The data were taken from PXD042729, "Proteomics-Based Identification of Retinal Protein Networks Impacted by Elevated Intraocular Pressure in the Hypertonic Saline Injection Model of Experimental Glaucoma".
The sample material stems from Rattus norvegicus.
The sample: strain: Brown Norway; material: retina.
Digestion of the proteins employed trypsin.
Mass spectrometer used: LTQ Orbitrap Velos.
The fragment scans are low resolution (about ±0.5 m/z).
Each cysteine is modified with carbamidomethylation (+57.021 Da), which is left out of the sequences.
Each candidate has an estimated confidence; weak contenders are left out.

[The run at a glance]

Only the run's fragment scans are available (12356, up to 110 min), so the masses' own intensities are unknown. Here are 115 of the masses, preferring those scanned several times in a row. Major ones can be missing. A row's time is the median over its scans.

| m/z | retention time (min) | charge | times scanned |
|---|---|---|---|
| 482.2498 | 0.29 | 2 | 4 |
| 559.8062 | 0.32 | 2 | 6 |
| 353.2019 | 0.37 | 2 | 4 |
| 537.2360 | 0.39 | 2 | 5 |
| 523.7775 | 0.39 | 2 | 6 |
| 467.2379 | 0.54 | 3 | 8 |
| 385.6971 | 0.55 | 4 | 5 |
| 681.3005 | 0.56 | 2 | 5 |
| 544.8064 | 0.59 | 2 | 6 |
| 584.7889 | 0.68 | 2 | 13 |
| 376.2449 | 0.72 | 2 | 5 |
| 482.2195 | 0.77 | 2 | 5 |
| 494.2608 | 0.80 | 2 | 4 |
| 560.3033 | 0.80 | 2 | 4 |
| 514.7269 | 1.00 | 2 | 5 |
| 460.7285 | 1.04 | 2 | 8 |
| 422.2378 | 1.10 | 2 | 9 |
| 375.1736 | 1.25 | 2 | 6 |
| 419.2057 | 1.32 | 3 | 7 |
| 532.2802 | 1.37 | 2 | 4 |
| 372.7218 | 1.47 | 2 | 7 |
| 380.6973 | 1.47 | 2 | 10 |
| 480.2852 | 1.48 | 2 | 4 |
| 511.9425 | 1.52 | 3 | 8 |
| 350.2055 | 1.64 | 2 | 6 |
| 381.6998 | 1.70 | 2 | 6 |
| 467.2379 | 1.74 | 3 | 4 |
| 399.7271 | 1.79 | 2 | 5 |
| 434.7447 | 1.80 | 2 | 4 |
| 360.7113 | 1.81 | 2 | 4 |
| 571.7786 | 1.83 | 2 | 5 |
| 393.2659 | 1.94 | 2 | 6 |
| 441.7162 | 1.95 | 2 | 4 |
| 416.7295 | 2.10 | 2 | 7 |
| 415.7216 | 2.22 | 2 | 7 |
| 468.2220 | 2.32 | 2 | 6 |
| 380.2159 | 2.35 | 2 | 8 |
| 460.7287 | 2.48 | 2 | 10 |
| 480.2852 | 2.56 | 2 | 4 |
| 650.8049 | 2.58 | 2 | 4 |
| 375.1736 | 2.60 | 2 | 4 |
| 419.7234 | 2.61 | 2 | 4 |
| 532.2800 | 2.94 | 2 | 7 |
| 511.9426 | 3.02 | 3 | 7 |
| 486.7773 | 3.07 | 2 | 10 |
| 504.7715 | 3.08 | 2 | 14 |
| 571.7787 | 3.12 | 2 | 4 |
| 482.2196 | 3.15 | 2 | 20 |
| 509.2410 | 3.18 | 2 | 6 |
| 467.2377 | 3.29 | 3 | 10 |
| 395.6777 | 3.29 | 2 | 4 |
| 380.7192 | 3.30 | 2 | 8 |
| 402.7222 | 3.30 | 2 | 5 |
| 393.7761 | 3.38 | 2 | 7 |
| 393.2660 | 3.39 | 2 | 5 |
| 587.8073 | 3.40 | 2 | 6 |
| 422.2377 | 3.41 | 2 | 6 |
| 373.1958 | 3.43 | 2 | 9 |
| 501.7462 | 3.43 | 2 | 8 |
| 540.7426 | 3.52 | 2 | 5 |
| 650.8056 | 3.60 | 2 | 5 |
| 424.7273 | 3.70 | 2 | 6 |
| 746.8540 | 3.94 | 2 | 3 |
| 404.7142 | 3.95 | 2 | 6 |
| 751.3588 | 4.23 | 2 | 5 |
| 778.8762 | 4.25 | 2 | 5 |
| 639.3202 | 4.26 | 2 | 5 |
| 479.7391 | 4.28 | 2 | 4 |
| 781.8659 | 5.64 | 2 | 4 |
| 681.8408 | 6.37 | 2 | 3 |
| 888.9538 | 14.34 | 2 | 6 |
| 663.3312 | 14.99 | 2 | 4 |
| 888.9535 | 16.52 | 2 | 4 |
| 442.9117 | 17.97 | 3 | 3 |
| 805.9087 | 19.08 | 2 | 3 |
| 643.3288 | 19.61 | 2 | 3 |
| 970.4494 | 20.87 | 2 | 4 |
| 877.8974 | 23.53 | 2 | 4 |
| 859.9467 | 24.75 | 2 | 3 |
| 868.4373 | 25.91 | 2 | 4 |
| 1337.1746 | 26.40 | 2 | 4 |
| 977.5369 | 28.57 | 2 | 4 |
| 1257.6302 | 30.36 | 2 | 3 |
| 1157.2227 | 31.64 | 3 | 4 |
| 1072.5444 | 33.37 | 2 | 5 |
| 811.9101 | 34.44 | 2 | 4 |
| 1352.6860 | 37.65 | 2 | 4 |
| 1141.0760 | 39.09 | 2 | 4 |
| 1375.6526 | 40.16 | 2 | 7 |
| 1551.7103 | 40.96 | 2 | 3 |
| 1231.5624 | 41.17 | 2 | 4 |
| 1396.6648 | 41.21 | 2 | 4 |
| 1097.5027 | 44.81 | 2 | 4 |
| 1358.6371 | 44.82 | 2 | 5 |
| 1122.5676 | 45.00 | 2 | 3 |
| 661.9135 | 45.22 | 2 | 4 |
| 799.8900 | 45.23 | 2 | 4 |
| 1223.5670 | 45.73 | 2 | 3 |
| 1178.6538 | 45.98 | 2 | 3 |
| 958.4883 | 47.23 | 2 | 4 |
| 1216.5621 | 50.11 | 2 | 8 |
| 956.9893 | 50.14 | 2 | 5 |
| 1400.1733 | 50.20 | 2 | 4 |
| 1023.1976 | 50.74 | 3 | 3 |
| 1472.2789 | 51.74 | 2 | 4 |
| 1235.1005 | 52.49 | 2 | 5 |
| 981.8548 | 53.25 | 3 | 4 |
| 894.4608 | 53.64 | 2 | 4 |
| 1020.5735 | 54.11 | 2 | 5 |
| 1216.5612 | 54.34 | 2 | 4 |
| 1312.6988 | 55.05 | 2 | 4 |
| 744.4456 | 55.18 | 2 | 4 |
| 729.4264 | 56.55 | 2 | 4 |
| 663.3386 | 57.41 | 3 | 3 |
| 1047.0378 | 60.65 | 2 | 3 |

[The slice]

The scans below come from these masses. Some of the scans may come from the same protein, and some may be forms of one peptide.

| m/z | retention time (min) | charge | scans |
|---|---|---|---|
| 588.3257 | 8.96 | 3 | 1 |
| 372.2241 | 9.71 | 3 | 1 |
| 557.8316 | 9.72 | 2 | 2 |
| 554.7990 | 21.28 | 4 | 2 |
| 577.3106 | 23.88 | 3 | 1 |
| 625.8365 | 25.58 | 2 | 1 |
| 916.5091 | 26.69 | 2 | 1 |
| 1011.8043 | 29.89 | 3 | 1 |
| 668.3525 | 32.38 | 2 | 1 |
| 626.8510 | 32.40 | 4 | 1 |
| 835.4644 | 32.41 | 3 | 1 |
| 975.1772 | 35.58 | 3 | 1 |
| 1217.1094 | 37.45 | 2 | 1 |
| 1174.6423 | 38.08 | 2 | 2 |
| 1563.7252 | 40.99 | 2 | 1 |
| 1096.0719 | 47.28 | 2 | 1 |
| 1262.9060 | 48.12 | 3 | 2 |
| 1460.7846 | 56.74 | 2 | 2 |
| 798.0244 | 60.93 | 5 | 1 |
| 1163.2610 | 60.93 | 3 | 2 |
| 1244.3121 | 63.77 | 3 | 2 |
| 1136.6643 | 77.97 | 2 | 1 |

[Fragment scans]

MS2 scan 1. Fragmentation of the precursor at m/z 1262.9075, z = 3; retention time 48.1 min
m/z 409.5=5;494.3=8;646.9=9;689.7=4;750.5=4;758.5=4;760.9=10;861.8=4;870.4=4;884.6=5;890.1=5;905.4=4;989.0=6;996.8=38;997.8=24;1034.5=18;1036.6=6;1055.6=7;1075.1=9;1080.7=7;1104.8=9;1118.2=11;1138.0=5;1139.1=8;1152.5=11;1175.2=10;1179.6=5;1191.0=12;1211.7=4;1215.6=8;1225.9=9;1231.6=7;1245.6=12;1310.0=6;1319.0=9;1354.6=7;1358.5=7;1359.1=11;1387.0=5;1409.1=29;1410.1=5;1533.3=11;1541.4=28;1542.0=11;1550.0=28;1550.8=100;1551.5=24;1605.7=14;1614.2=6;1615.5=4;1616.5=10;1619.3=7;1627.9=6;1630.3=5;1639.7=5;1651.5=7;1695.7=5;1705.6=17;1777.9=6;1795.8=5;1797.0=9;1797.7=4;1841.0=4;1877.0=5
Peak identities: y11++ at 646.9, y13++ at 760.9, y17++ at 996.8, y19++ at 1080.7, y24++ at 1310.0, y25++ at 1358.5, y26++ at 1409.1, y29++ at 1550.0, y30++ at 1614.2, b18+ at 1795.8, y16-H2O+ at 1877.0, b11-NH3+ at 1152.5, b18-H2O+ at 1777.9, y30-NH3++ or y30-H2O++ at 1605.7
Leading candidate: CSLQAEPGQTPESQGGPAPEMDNLMDMLANTQGRR, probability 0.90
Source protein: Purkinje cell protein 2 (Pcp2, A0A8I5ZW35)

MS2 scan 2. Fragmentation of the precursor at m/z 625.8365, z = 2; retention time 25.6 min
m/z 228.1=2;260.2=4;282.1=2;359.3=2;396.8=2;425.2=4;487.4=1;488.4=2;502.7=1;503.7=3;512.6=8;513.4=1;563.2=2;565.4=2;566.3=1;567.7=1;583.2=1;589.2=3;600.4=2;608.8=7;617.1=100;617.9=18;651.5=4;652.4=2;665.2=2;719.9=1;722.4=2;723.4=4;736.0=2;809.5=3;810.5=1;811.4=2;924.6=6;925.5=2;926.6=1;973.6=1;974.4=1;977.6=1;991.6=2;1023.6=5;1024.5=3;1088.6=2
Peak identities: y2+ at 260.2, y5+ at 651.5, y7+ at 809.5, y8+ at 924.6, y9+ at 1023.6, y9++ at 512.6, b2+ at 228.1, b6+ at 600.4, b9+ at 991.6, b4-NH3+ at 425.2, precursor-H2O++ at 617.1, y5+ M+1 at 652.4, y7+ M+1 at 810.5, y8+ M+1 at 925.5, y9+ M+1 at 1024.5
Leading candidate: QVVDSAYEVIK, probability 0.99
Source protein: L-lactate dehydrogenase A chain (Ldha, P04642)

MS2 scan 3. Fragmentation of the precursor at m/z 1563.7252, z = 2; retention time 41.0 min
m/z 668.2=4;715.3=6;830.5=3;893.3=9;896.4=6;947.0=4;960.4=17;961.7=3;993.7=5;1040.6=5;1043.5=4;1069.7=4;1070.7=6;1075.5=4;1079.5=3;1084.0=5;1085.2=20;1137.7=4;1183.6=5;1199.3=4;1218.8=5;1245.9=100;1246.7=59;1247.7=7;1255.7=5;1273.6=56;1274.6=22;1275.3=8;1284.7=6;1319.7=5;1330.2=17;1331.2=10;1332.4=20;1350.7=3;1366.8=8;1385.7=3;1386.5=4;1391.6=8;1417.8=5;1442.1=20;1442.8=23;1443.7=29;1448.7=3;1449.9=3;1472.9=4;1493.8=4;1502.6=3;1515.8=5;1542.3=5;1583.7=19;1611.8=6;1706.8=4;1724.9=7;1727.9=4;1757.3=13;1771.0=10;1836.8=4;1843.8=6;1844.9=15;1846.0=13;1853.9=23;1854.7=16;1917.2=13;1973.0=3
Peak identities: y7+ at 893.3, y9+ at 1079.5, y11+ at 1273.6, y13+ at 1515.8, y16+ at 1843.8, y17+ at 1973.0, y19++ at 1084.0, y22++ at 1245.9, y27++ at 1442.1, b11+ at 960.4, b17+ at 1611.8, b18+ at 1724.9, b19+ at 1853.9, y12-NH3+ at 1385.7, b18-H2O+ at 1706.8, a17+ at 1583.7, y11+ M+1 at 1274.6, b19+ M+1 at 1854.7
Leading candidate: AGDPGAPAPPEPPEPCALEPPSVGPCQFER, probability 0.90
Source protein: Matrix remodeling associated 7 (Mxra7, A0ABK0M2I8)

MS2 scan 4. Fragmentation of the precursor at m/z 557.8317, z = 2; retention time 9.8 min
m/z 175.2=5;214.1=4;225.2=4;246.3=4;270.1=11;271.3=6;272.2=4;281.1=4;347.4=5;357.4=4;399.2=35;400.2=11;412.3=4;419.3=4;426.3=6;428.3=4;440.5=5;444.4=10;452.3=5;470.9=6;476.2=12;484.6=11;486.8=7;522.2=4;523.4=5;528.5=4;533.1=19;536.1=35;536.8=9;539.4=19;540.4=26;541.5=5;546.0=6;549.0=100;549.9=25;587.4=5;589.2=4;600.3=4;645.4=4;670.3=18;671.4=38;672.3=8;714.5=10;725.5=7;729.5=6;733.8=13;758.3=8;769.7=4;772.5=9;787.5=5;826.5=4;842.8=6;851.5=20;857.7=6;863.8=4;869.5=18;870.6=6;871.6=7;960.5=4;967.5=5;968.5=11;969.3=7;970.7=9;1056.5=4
Peak identities: y2+ at 246.3, y3+ at 347.4, y6+ at 671.4, y7+ at 758.3, b8+ at 869.5, b9+ at 968.5, y5-H2O+ at 539.4, b8-H2O+ at 851.5, y4+ or b4+ at 444.4, b5-H2O+ or y5-NH3+ at 540.4, precursor-H2O++ at 549.0, y6+ M+1 at 672.3, b8+ M+1 at 870.6, b9+ M+1 at 969.3
Leading candidate: TRVSNLPTVK, probability 0.98
Source protein: Glutathione S-transferase alpha-3 (Gsta3, P04904) (or a close relative)

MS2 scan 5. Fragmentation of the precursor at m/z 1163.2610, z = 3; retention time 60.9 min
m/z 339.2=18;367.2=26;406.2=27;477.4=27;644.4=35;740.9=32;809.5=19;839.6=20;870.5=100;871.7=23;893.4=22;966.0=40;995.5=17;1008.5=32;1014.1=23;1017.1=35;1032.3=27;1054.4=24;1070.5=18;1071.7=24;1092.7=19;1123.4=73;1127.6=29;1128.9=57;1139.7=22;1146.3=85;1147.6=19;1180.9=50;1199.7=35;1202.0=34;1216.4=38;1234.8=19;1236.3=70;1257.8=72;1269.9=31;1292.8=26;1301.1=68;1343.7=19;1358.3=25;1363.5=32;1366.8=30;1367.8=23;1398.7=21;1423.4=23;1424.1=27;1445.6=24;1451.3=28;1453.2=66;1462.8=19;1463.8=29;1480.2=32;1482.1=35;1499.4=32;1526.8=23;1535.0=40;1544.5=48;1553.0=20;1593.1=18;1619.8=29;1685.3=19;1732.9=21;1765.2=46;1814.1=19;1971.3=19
Peak identities: y5+ at 644.4, y7+ at 870.5, y9+ at 1070.5, y12+ at 1269.9, y13+ at 1366.8, y14++ at 740.9, y23++ at 1199.7, b10+ at 1147.6, b11+ at 1234.8, b12+ at 1363.5, b13+ at 1462.8, b22++ at 1180.9, y14-NH3+ at 1463.8, b18-H2O++ at 995.5, y29+++ or y20-H2O++ at 1054.4, y10+ or y21++ at 1127.6, y7+ M+1 at 871.7, y13+ M+1 at 1367.8
Leading candidate: DVLFLKDCVGSEVENACANPAAGTVILLENLR, probability 0.90
Source protein: Phosphoglycerate kinase 1 (Pgk1, P16617)

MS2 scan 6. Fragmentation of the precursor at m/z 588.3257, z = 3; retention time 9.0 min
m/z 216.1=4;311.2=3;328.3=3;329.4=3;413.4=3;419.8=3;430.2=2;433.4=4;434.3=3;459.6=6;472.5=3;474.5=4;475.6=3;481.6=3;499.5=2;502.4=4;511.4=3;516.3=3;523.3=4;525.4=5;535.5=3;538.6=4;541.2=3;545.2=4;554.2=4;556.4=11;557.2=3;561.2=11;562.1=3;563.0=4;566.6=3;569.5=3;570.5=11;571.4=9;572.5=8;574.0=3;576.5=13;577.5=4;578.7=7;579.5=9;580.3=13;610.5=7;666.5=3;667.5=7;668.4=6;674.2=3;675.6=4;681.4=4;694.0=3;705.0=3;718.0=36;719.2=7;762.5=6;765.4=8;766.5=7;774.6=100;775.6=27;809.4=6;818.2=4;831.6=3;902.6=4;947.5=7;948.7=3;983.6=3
Peak identities: y4+ at 433.4, y6+ at 675.6, y7+ at 762.5, y10++ at 525.4, y12++ at 610.5, y13++ at 667.5, y14++ at 718.0, y15++ at 774.6, b2+ at 216.1, b4+ at 430.2, b9+ at 902.6, y11++ or y5+ at 561.2, y15-H2O++ or b15-NH3++ at 765.4
Leading candidate: SKLTNVATSVSNKSQAK, probability 0.99
Source protein: Vesicular inhibitory amino acid transporter (Slc32a1, O35458)

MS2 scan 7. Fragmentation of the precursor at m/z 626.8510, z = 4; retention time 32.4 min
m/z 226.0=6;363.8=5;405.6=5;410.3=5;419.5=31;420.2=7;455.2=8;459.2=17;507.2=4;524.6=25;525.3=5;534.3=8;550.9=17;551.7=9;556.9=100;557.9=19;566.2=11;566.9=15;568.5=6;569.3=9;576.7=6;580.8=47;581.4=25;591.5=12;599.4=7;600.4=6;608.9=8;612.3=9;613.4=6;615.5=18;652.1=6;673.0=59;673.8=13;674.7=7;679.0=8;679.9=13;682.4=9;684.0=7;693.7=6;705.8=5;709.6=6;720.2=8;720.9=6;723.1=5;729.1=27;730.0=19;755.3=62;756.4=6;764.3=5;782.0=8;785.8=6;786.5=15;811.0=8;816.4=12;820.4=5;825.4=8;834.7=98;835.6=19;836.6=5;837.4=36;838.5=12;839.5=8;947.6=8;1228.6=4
Peak identities: y15++ at 834.7, y15+++ at 556.9, b5+ at 525.3, b6+ at 612.3, b8+ at 837.4, b8++ at 419.5, b11++ at 580.8, b5-H2O+ at 507.2, b12-H2O++ at 615.5, a2+ at 226.0, b10++ or y14+++ at 524.6, y12++ or b13++ at 673.0, b8+ M+1 at 838.5
Leading candidate: RPGTLSPQPLLSPQDPAALSFRR, probability 0.99
Source protein: Purkinje cell protein 2 (Pcp2, A0A8I5ZW35)

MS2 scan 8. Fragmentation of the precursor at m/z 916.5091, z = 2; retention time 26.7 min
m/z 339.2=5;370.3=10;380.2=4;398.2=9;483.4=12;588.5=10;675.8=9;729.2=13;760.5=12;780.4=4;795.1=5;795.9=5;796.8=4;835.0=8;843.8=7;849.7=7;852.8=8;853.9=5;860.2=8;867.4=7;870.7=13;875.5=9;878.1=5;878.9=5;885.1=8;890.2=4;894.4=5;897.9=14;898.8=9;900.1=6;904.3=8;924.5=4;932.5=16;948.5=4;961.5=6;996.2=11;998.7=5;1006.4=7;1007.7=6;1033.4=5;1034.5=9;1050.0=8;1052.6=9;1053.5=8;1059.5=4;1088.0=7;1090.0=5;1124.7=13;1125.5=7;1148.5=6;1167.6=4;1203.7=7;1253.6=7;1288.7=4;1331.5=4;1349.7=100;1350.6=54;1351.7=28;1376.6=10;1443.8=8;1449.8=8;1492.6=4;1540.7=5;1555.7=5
Peak identities: y8+ at 924.5, y9+ at 1052.6, y12+ at 1349.7, y12++ at 675.8, y15++ at 795.9, y16++ at 860.2, b5+ at 483.4, b8+ at 780.4, b13+ at 1443.8, y9-H2O+ at 1034.5, y14++ or y7-NH3+ at 760.5, y12+ M+1 at 1350.6
Leading candidate: IKAAVPSIKFCLDNGAK, probability 0.99
Source protein: Phosphoglycerate kinase 1 (Pgk1, P16617)

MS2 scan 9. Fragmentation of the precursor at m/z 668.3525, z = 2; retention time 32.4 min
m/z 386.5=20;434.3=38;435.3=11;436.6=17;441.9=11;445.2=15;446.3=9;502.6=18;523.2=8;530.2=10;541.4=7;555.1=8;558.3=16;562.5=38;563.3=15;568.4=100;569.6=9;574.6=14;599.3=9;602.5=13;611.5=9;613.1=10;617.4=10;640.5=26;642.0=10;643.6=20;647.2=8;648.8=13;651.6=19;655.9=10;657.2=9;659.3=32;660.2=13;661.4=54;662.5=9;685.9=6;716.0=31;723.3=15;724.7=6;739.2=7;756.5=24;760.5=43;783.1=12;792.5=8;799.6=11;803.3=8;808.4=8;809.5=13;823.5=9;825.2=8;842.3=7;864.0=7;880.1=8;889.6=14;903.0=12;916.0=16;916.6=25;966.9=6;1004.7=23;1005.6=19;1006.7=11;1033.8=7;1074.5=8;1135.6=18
Peak identities: y4+ at 434.3, y5+ at 562.5, y6+ at 661.4, y7+ at 760.5, y8+ at 889.6, y9+ at 1004.7, y10+ at 1135.6, y10++ at 568.4, b10+ at 1074.5, b5-H2O+ at 558.3, b7-H2O+ at 756.5, precursor-H2O++ at 659.3, y4+ M+1 at 435.3, y5+ M+1 at 563.3, y6+ M+1 at 662.5
Leading candidate: SLMDEVVKATSR, probability 0.99
Source protein: Phosphoglycerate kinase 1 (Pgk1, P16617)

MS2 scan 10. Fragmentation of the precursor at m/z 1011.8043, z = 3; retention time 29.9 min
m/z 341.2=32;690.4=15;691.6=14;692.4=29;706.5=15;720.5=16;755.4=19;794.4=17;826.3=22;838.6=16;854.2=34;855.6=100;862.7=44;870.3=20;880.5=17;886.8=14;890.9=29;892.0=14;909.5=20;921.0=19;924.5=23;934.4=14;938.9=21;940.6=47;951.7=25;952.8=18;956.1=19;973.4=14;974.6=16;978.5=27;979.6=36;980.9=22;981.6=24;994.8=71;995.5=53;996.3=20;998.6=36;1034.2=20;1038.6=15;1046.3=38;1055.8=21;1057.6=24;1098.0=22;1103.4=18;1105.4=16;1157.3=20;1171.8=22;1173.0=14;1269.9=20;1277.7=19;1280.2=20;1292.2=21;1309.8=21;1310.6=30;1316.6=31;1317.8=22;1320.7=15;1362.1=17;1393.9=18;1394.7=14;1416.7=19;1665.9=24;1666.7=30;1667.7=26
Peak identities: y6+ at 692.4, y11+ at 1310.6, y12++ at 706.5, y15++ at 870.3, y17++ at 998.6, y18++ at 1055.8, y19++ at 1105.4, b8+ at 924.5, b9+ at 1038.6, b15++ at 862.7, b20++ at 1171.8, b11-H2O+ at 1277.7, y16++ or y24-H2O+++ at 934.4
Leading candidate: SQEMVHLVNKEPTETPDQFMTADETR, probability 0.90
Source protein: CD44 antigen (Cd44, P26051)

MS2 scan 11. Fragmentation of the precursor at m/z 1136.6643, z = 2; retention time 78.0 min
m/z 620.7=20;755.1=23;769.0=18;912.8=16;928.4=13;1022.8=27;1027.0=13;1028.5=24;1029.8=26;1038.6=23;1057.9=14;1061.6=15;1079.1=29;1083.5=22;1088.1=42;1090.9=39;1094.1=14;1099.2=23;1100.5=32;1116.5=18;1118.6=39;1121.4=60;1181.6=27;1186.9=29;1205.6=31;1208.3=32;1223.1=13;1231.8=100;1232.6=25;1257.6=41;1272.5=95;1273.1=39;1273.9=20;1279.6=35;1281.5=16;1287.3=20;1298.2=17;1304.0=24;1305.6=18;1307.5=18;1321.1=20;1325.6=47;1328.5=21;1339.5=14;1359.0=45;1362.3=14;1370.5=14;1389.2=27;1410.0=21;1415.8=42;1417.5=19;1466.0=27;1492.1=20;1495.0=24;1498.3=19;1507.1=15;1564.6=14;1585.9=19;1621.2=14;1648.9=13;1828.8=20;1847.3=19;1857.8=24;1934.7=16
Peak identities: none
Leading candidate: no confident match

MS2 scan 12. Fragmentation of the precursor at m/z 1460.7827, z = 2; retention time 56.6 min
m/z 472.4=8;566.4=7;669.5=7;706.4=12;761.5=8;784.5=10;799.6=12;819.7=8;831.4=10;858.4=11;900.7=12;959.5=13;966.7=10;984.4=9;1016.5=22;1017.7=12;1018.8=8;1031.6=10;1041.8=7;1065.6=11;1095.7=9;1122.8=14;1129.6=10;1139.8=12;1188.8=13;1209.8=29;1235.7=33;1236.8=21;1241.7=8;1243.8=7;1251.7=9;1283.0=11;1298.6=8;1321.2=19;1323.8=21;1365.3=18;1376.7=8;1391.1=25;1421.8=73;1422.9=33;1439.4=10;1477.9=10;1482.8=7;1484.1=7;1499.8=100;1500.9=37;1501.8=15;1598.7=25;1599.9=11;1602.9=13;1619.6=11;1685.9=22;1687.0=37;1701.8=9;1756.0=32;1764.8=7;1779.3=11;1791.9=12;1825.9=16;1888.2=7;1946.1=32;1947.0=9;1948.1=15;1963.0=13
Peak identities: y8+ at 831.4, y9+ at 959.5, y10+ at 1016.5, y11+ at 1129.6, y14+ at 1499.8, y16+ at 1685.9, y18+ at 1946.1, b7+ at 761.5, b11+ at 1235.7, b13+ at 1421.8, b16+ at 1791.9, y14-NH3+ at 1482.8, b8-H2O+ at 858.4, b17-NH3+ at 1888.2, y10+ M+1 at 1017.7, b11+ M+1 at 1236.8, b13+ M+1 at 1422.9, y14+ M+1 at 1500.9, y18+ M+1 at 1947.0
Leading candidate: GLYGIKEDVFLSVPCILGQNGISDVVK, probability 0.90
Source protein: L-lactate dehydrogenase A chain (Ldha, P04642)

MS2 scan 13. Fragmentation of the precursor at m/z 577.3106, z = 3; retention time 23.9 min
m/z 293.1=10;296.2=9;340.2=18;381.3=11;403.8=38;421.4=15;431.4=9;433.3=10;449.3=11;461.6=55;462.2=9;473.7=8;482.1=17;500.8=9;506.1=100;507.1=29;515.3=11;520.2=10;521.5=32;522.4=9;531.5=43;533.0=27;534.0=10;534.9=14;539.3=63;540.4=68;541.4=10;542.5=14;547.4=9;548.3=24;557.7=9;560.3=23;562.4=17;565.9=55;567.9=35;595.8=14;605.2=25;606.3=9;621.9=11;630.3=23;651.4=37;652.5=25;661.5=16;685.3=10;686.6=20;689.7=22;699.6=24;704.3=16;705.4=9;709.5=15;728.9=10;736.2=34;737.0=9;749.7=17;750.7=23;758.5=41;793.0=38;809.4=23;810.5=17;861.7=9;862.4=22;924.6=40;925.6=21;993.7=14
Against scan 2, this peptide measures about 479.25 Da heavier. The peaks in common include scan 2's y5+, y7+ and y8+.
Peak identities: y5+ at 651.4, y7+ at 809.4, y8+ at 924.6, y13++ at 758.5, y13+++ at 506.1, y14+++ at 539.3, b7++ at 403.8, b8++ at 461.6, b10++ at 540.4, b11++ at 621.9, b12++ at 686.6, b13++ at 736.2, b10-H2O++ at 531.5, y8+ M+1 at 925.6
Leading candidate: DVHKQVVDSAYEVIK, probability 0.99
Source protein: L-lactate dehydrogenase A chain (Ldha, P04642)

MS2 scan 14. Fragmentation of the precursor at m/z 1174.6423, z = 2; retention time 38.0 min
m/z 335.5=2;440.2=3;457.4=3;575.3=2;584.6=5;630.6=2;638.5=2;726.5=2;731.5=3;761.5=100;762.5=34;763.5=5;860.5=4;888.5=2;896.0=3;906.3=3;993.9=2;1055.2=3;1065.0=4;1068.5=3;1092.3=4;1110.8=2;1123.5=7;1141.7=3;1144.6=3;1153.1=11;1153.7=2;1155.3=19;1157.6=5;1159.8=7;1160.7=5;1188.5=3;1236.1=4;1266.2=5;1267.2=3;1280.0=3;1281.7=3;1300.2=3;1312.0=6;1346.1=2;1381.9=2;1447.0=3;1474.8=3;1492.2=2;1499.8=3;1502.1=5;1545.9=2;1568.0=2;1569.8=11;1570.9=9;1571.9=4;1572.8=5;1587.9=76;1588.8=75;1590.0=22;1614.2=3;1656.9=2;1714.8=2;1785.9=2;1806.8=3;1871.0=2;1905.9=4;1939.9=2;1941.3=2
Peak identities: y7+ at 761.5, y11+ at 1188.5, b15+ at 1587.9, y5-H2O+ at 575.3, b15-H2O+ at 1569.8, a16+ at 1656.9, y7+ M+1 at 762.5, b15+ M+1 at 1588.8
Leading candidate: RPGTLSPQPLLSPQDPAALSFR, probability 0.60; or something unlisted, probability 0.40
Source protein: Purkinje cell protein 2 (Pcp2, A0A8I5ZW35), if the peptide is right

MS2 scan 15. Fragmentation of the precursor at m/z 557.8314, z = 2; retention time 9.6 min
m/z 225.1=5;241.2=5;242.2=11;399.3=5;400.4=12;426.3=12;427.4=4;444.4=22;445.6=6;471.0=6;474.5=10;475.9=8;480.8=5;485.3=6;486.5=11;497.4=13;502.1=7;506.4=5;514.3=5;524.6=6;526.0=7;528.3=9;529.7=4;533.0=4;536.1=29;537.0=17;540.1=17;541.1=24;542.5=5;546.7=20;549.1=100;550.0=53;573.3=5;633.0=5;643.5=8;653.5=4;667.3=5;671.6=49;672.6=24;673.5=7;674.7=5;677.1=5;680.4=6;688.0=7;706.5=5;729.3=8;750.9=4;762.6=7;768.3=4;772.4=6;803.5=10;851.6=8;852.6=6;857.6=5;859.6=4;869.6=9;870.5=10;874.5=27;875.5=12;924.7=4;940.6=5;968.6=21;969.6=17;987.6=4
Same precursor as scan 4 and at about the same time. Recurring here: scan 4's b8+, b9+ and y6+.
Peak identities: y6+ at 671.6, y8+ at 857.6, b8+ at 869.6, b9+ at 968.6, b2-NH3+ at 241.2, b8-H2O+ at 851.6, a6+ at 643.5, b4-H2O+ or y4-H2O+ at 426.3, b4+ or y4+ at 444.4, precursor-H2O++ at 549.1, y6+ M+1 at 672.6
Leading candidate: TRVSNLPTVK, probability 0.98
Source protein: Glutathione S-transferase alpha-3 (Gsta3, P04904) (or a close relative)

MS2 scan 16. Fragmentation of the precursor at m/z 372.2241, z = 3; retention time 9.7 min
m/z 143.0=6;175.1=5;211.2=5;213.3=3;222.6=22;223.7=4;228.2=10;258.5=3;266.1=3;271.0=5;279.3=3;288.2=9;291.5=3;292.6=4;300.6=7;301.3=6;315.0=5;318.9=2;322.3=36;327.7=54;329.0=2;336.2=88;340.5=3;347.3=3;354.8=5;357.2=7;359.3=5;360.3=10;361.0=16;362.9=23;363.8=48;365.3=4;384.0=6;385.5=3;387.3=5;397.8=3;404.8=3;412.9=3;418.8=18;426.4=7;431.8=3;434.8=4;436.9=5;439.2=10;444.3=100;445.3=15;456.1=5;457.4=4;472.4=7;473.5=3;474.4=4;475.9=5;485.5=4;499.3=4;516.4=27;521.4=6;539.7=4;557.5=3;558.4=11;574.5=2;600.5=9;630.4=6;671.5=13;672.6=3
Peak identities: y3+ at 347.3, b3+ at 357.2, b5+ at 558.4, y2-H2O+ at 228.2, b4++ or y4++ at 222.6, y6++ or b6++ at 336.2, y4+ or b4+ at 444.3, y6+ or b6+ at 671.5
Leading candidate: TRVSNLPTVK, probability 0.98
Source protein: Glutathione S-transferase alpha-3 (Gsta3, P04904) (or a close relative)

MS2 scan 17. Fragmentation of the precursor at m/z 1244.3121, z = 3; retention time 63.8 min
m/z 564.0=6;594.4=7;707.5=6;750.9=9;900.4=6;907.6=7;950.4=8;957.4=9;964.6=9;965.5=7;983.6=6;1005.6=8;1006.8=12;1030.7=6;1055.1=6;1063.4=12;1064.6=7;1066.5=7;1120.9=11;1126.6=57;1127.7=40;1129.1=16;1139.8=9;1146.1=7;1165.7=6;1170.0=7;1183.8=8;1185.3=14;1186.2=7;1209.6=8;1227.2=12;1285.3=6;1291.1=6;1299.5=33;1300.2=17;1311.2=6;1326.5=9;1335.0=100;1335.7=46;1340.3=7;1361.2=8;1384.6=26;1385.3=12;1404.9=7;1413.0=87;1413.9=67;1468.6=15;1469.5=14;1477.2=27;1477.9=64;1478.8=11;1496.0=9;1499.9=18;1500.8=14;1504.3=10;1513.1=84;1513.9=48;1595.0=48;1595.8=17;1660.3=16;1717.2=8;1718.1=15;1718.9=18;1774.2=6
Peak identities: y11+ at 1126.6, y11++ at 564.0, y14+ at 1499.9, y16++ at 900.4, y18++ at 1006.8, y21++ at 1185.3, y23++ at 1299.5, y24++ at 1335.0, y25++ at 1384.6, y26++ at 1413.0, y27++ at 1477.2, y28++ at 1513.1, y30++ at 1660.3, y32++ at 1774.2, b6+ at 707.5, b8+ at 907.6, b9+ at 964.6, y27-H2O++ at 1468.6, y17++ or b18-H2O++ at 957.4, y28-NH3++ or y28-H2O++ at 1504.3, b9+ M+1 at 965.5, y14+ M+1 at 1500.8
Leading candidate: ALIDMYAEGVADLDEIVLHYPYIPPGEKEASLAK, probability 0.90
Source protein: Glutathione S-transferase alpha-3 (Gsta3, P04904)

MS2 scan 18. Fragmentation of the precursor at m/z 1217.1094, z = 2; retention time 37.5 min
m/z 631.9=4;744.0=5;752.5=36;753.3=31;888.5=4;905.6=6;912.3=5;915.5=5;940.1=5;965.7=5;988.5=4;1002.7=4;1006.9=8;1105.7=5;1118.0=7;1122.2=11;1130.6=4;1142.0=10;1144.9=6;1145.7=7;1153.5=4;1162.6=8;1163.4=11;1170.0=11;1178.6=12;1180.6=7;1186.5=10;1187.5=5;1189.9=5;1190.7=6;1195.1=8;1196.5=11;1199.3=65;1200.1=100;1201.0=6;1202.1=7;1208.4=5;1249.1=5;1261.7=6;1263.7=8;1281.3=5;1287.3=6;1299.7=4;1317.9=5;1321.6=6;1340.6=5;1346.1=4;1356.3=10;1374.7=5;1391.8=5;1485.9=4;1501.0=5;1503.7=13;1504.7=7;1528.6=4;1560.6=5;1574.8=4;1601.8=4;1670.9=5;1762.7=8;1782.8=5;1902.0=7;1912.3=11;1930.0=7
Peak identities: y8+ at 905.6, y11+ at 1261.7, y13+ at 1503.7, y13++ at 752.5, b13+ at 1528.6, b17+ at 1930.0, y8-NH3+ at 888.5, y14-NH3+ at 1601.8, b8-H2O+ at 912.3, b16-H2O+ at 1782.8, a17+ at 1902.0, y13+ M+1 at 1504.7
Leading candidate: QLQALTCDLESLRGTNESLER, probability 0.90
Source protein: Glial fibrillary acidic protein (Gfap, P47819)

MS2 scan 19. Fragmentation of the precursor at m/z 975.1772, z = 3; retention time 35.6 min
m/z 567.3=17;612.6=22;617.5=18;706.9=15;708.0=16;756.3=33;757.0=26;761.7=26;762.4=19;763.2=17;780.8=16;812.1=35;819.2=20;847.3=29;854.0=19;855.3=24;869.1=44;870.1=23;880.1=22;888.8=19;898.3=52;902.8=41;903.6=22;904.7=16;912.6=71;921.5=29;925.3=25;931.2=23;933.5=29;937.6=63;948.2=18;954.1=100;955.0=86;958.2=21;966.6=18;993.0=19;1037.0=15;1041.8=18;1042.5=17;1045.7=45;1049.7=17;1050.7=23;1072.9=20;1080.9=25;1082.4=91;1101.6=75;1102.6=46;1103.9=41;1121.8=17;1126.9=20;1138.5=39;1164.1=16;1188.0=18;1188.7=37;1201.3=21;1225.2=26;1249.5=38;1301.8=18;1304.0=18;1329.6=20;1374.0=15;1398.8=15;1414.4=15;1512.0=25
Peak identities: y7+ at 761.7, y10+ at 1101.6, y11+ at 1188.7, y12+ at 1301.8, y13++ at 708.0, y14+ at 1512.0, y14++ at 756.3, b13++ at 706.9, b15++ at 812.1, b20++ at 1082.4, b21-H2O++ at 1121.8, y10+ M+1 at 1102.6
Leading candidate: DGM[Oxidation]QKRPGTLSPQPLLSPQDPAALSFR, probability 0.90
Source protein: Purkinje cell protein 2 (Pcp2, A0A8I5ZW35)

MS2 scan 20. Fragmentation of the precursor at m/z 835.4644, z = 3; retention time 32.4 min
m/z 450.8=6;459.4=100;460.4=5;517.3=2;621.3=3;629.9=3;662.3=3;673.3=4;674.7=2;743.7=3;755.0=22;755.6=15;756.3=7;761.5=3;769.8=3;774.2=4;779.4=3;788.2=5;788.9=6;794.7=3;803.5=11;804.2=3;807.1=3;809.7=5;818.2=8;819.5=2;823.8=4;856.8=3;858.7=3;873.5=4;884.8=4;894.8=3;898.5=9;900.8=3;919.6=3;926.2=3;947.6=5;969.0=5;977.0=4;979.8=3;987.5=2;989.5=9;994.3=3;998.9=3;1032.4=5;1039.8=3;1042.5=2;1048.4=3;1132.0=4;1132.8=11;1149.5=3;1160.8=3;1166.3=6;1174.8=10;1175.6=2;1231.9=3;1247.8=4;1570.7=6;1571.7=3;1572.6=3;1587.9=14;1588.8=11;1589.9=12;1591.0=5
Peak identities: y8++ at 459.4, y9+ at 1032.4, y16++ at 898.5, y22++ at 1174.8, b12+ at 1247.8, b15+ at 1587.9, y7-NH3+ at 803.5, b15+ M+1 at 1588.8
Leading candidate: RPGTLSPQPLLSPQDPAALSFRR, probability 0.90
Source protein: Purkinje cell protein 2 (Pcp2, A0A8I5ZW35)

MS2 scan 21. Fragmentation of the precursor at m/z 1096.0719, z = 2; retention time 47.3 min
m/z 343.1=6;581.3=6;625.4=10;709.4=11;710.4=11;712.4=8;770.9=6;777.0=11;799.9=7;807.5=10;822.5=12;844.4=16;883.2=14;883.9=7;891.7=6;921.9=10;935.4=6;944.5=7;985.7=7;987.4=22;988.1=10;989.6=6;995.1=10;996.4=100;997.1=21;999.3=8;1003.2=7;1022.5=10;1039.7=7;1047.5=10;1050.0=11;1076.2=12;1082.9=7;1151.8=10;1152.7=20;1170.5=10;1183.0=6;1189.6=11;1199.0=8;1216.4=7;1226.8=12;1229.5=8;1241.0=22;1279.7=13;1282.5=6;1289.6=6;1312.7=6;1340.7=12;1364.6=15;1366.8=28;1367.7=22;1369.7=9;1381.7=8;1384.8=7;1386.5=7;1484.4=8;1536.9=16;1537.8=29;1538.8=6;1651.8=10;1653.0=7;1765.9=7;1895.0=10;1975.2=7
Peak identities: y6+ at 709.4, y7+ at 822.5, y11+ at 1279.7, y12+ at 1366.8, y14+ at 1536.9, y15+ at 1651.8, y16++ at 883.2, y18++ at 996.4, b7+ at 712.4, b13+ at 1369.7, b8-H2O+ at 807.5, b11-NH3+ at 1152.7, y9+ or b10-H2O+ at 1022.5, y10+ or b11-H2O+ at 1151.8, y12+ M+1 at 1367.7, y15+ M+1 at 1653.0
Leading candidate: SLPEIDGLSKETVLSSWMAK, probability 0.99
Source protein: Calcium-dependent secretion activator 1 (Cadps, Q62717)

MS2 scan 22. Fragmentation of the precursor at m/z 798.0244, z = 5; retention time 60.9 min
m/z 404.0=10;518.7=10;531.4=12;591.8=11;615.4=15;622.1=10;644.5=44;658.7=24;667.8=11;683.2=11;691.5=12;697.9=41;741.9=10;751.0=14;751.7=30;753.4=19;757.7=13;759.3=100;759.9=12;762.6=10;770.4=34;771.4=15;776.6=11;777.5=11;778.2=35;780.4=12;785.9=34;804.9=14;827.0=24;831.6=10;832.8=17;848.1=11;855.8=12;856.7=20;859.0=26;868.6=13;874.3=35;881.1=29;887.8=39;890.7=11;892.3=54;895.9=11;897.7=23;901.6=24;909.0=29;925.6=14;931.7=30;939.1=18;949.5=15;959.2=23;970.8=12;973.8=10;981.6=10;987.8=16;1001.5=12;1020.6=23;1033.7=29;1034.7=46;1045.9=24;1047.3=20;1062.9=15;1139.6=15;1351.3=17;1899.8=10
Peak identities: y4+ at 531.4, y5+ at 644.5, y15++ at 776.6, y16++ at 856.7, y17++ at 892.3, y18++ at 949.5, y20++ at 1062.9, b17++ at 931.7, b19++ at 1045.9, b21+++ at 759.3, b24+++ at 874.3
Leading candidate: SLLGKDVLFLKDCVGSEVENACANPAAGTVILLENLR, probability 0.90
Source protein: Phosphoglycerate kinase 1 (Pgk1, P16617)

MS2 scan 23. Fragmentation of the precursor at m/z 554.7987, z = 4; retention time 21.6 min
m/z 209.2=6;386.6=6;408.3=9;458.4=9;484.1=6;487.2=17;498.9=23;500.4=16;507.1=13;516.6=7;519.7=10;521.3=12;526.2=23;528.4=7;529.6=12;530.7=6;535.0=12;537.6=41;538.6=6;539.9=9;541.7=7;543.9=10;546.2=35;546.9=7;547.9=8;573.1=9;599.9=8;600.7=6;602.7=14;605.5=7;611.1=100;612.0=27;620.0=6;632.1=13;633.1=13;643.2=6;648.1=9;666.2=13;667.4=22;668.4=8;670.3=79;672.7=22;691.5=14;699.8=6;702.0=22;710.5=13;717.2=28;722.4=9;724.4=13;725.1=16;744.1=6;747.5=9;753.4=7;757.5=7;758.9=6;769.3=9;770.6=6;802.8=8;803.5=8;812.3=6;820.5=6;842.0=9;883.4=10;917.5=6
Peak identities: y11++ at 611.1, y12++ at 667.4, y13++ at 724.4, y17++ at 917.5, b2+ at 209.2, b7+ at 670.3, b8+ at 769.3, b9+ at 883.4, b10++ at 498.9, y6-NH3+ at 722.4, b14-H2O++ at 702.0
Leading candidate: AHSSMVGVNLPQKAGGFLM[Oxidation]KK, probability 0.99
Source protein: Phosphoglycerate kinase 1 (Pgk1, P16617)

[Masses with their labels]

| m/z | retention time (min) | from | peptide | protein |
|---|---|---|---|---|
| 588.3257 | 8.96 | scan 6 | SKLTNVATSVSNKSQAK | Slc32a1 |
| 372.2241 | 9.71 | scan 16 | TRVSNLPTVK | Gsta3 (or a close relative) |
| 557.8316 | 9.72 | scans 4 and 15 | TRVSNLPTVK | Gsta3 (or a close relative) |
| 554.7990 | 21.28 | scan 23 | AHSSMVGVNLPQKAGGFLM[Oxidation]KK | Pgk1 |
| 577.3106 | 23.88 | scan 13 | DVHKQVVDSAYEVIK | Ldha |
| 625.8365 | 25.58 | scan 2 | QVVDSAYEVIK | Ldha |
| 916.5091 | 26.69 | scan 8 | IKAAVPSIKFCLDNGAK | Pgk1 |
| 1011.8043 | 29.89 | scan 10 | SQEMVHLVNKEPTETPDQFMTADETR | Cd44 |
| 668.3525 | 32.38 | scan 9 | SLMDEVVKATSR | Pgk1 |
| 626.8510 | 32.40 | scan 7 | RPGTLSPQPLLSPQDPAALSFRR | Pcp2 |
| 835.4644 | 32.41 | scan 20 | RPGTLSPQPLLSPQDPAALSFRR | Pcp2 |
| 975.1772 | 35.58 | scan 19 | DGM[Oxidation]QKRPGTLSPQPLLSPQDPAALSFR | Pcp2 |
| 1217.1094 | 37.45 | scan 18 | QLQALTCDLESLRGTNESLER | Gfap |
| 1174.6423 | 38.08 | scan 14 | RPGTLSPQPLLSPQDPAALSFR (uncertain) | Pcp2, if the peptide is right |
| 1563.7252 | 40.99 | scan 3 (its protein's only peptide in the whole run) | AGDPGAPAPPEPPEPCALEPPSVGPCQFER | Mxra7 (rests on one peptide) |
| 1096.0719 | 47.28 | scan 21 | SLPEIDGLSKETVLSSWMAK | Cadps |
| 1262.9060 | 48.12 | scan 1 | CSLQAEPGQTPESQGGPAPEMDNLMDMLANTQGRR | Pcp2 |
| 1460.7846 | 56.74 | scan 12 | GLYGIKEDVFLSVPCILGQNGISDVVK | Ldha |
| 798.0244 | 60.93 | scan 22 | SLLGKDVLFLKDCVGSEVENACANPAAGTVILLENLR | Pgk1 |
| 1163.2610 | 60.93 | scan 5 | DVLFLKDCVGSEVENACANPAAGTVILLENLR | Pgk1 |
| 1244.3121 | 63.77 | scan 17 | ALIDMYAEGVADLDEIVLHYPYIPPGEKEASLAK | Gsta3 |
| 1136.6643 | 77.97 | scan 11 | unassigned | - |

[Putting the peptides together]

- Scans 1, 7, 19 and 20: 3 peptides of Purkinje cell protein 2 (Pcp2, A0A8I5ZW35). These scans cover residues 78-112 and 133-160 of its 171 residues. Scan 14 may belong here too.
- Scans 2, 12 and 13: 3 peptides of L-lactate dehydrogenase A chain (Ldha, P04642). These scans cover residues 229-243 and 279-305 of its 332 residues.
- Scans 4, 15, 16 and 17: 2 peptides of Glutathione S-transferase alpha-3 (Gsta3, P04904). These scans cover residues 90-123 and 186-195 of its 221 residues. 1 of the peptides could also come from a close relative.
- Scans 5, 8, 9, 22 and 23: 5 peptides of Phosphoglycerate kinase 1 (Pgk1, P16617). These scans cover residues 40-56, 87-123, 172-192 and 354-365 of its 417 residues.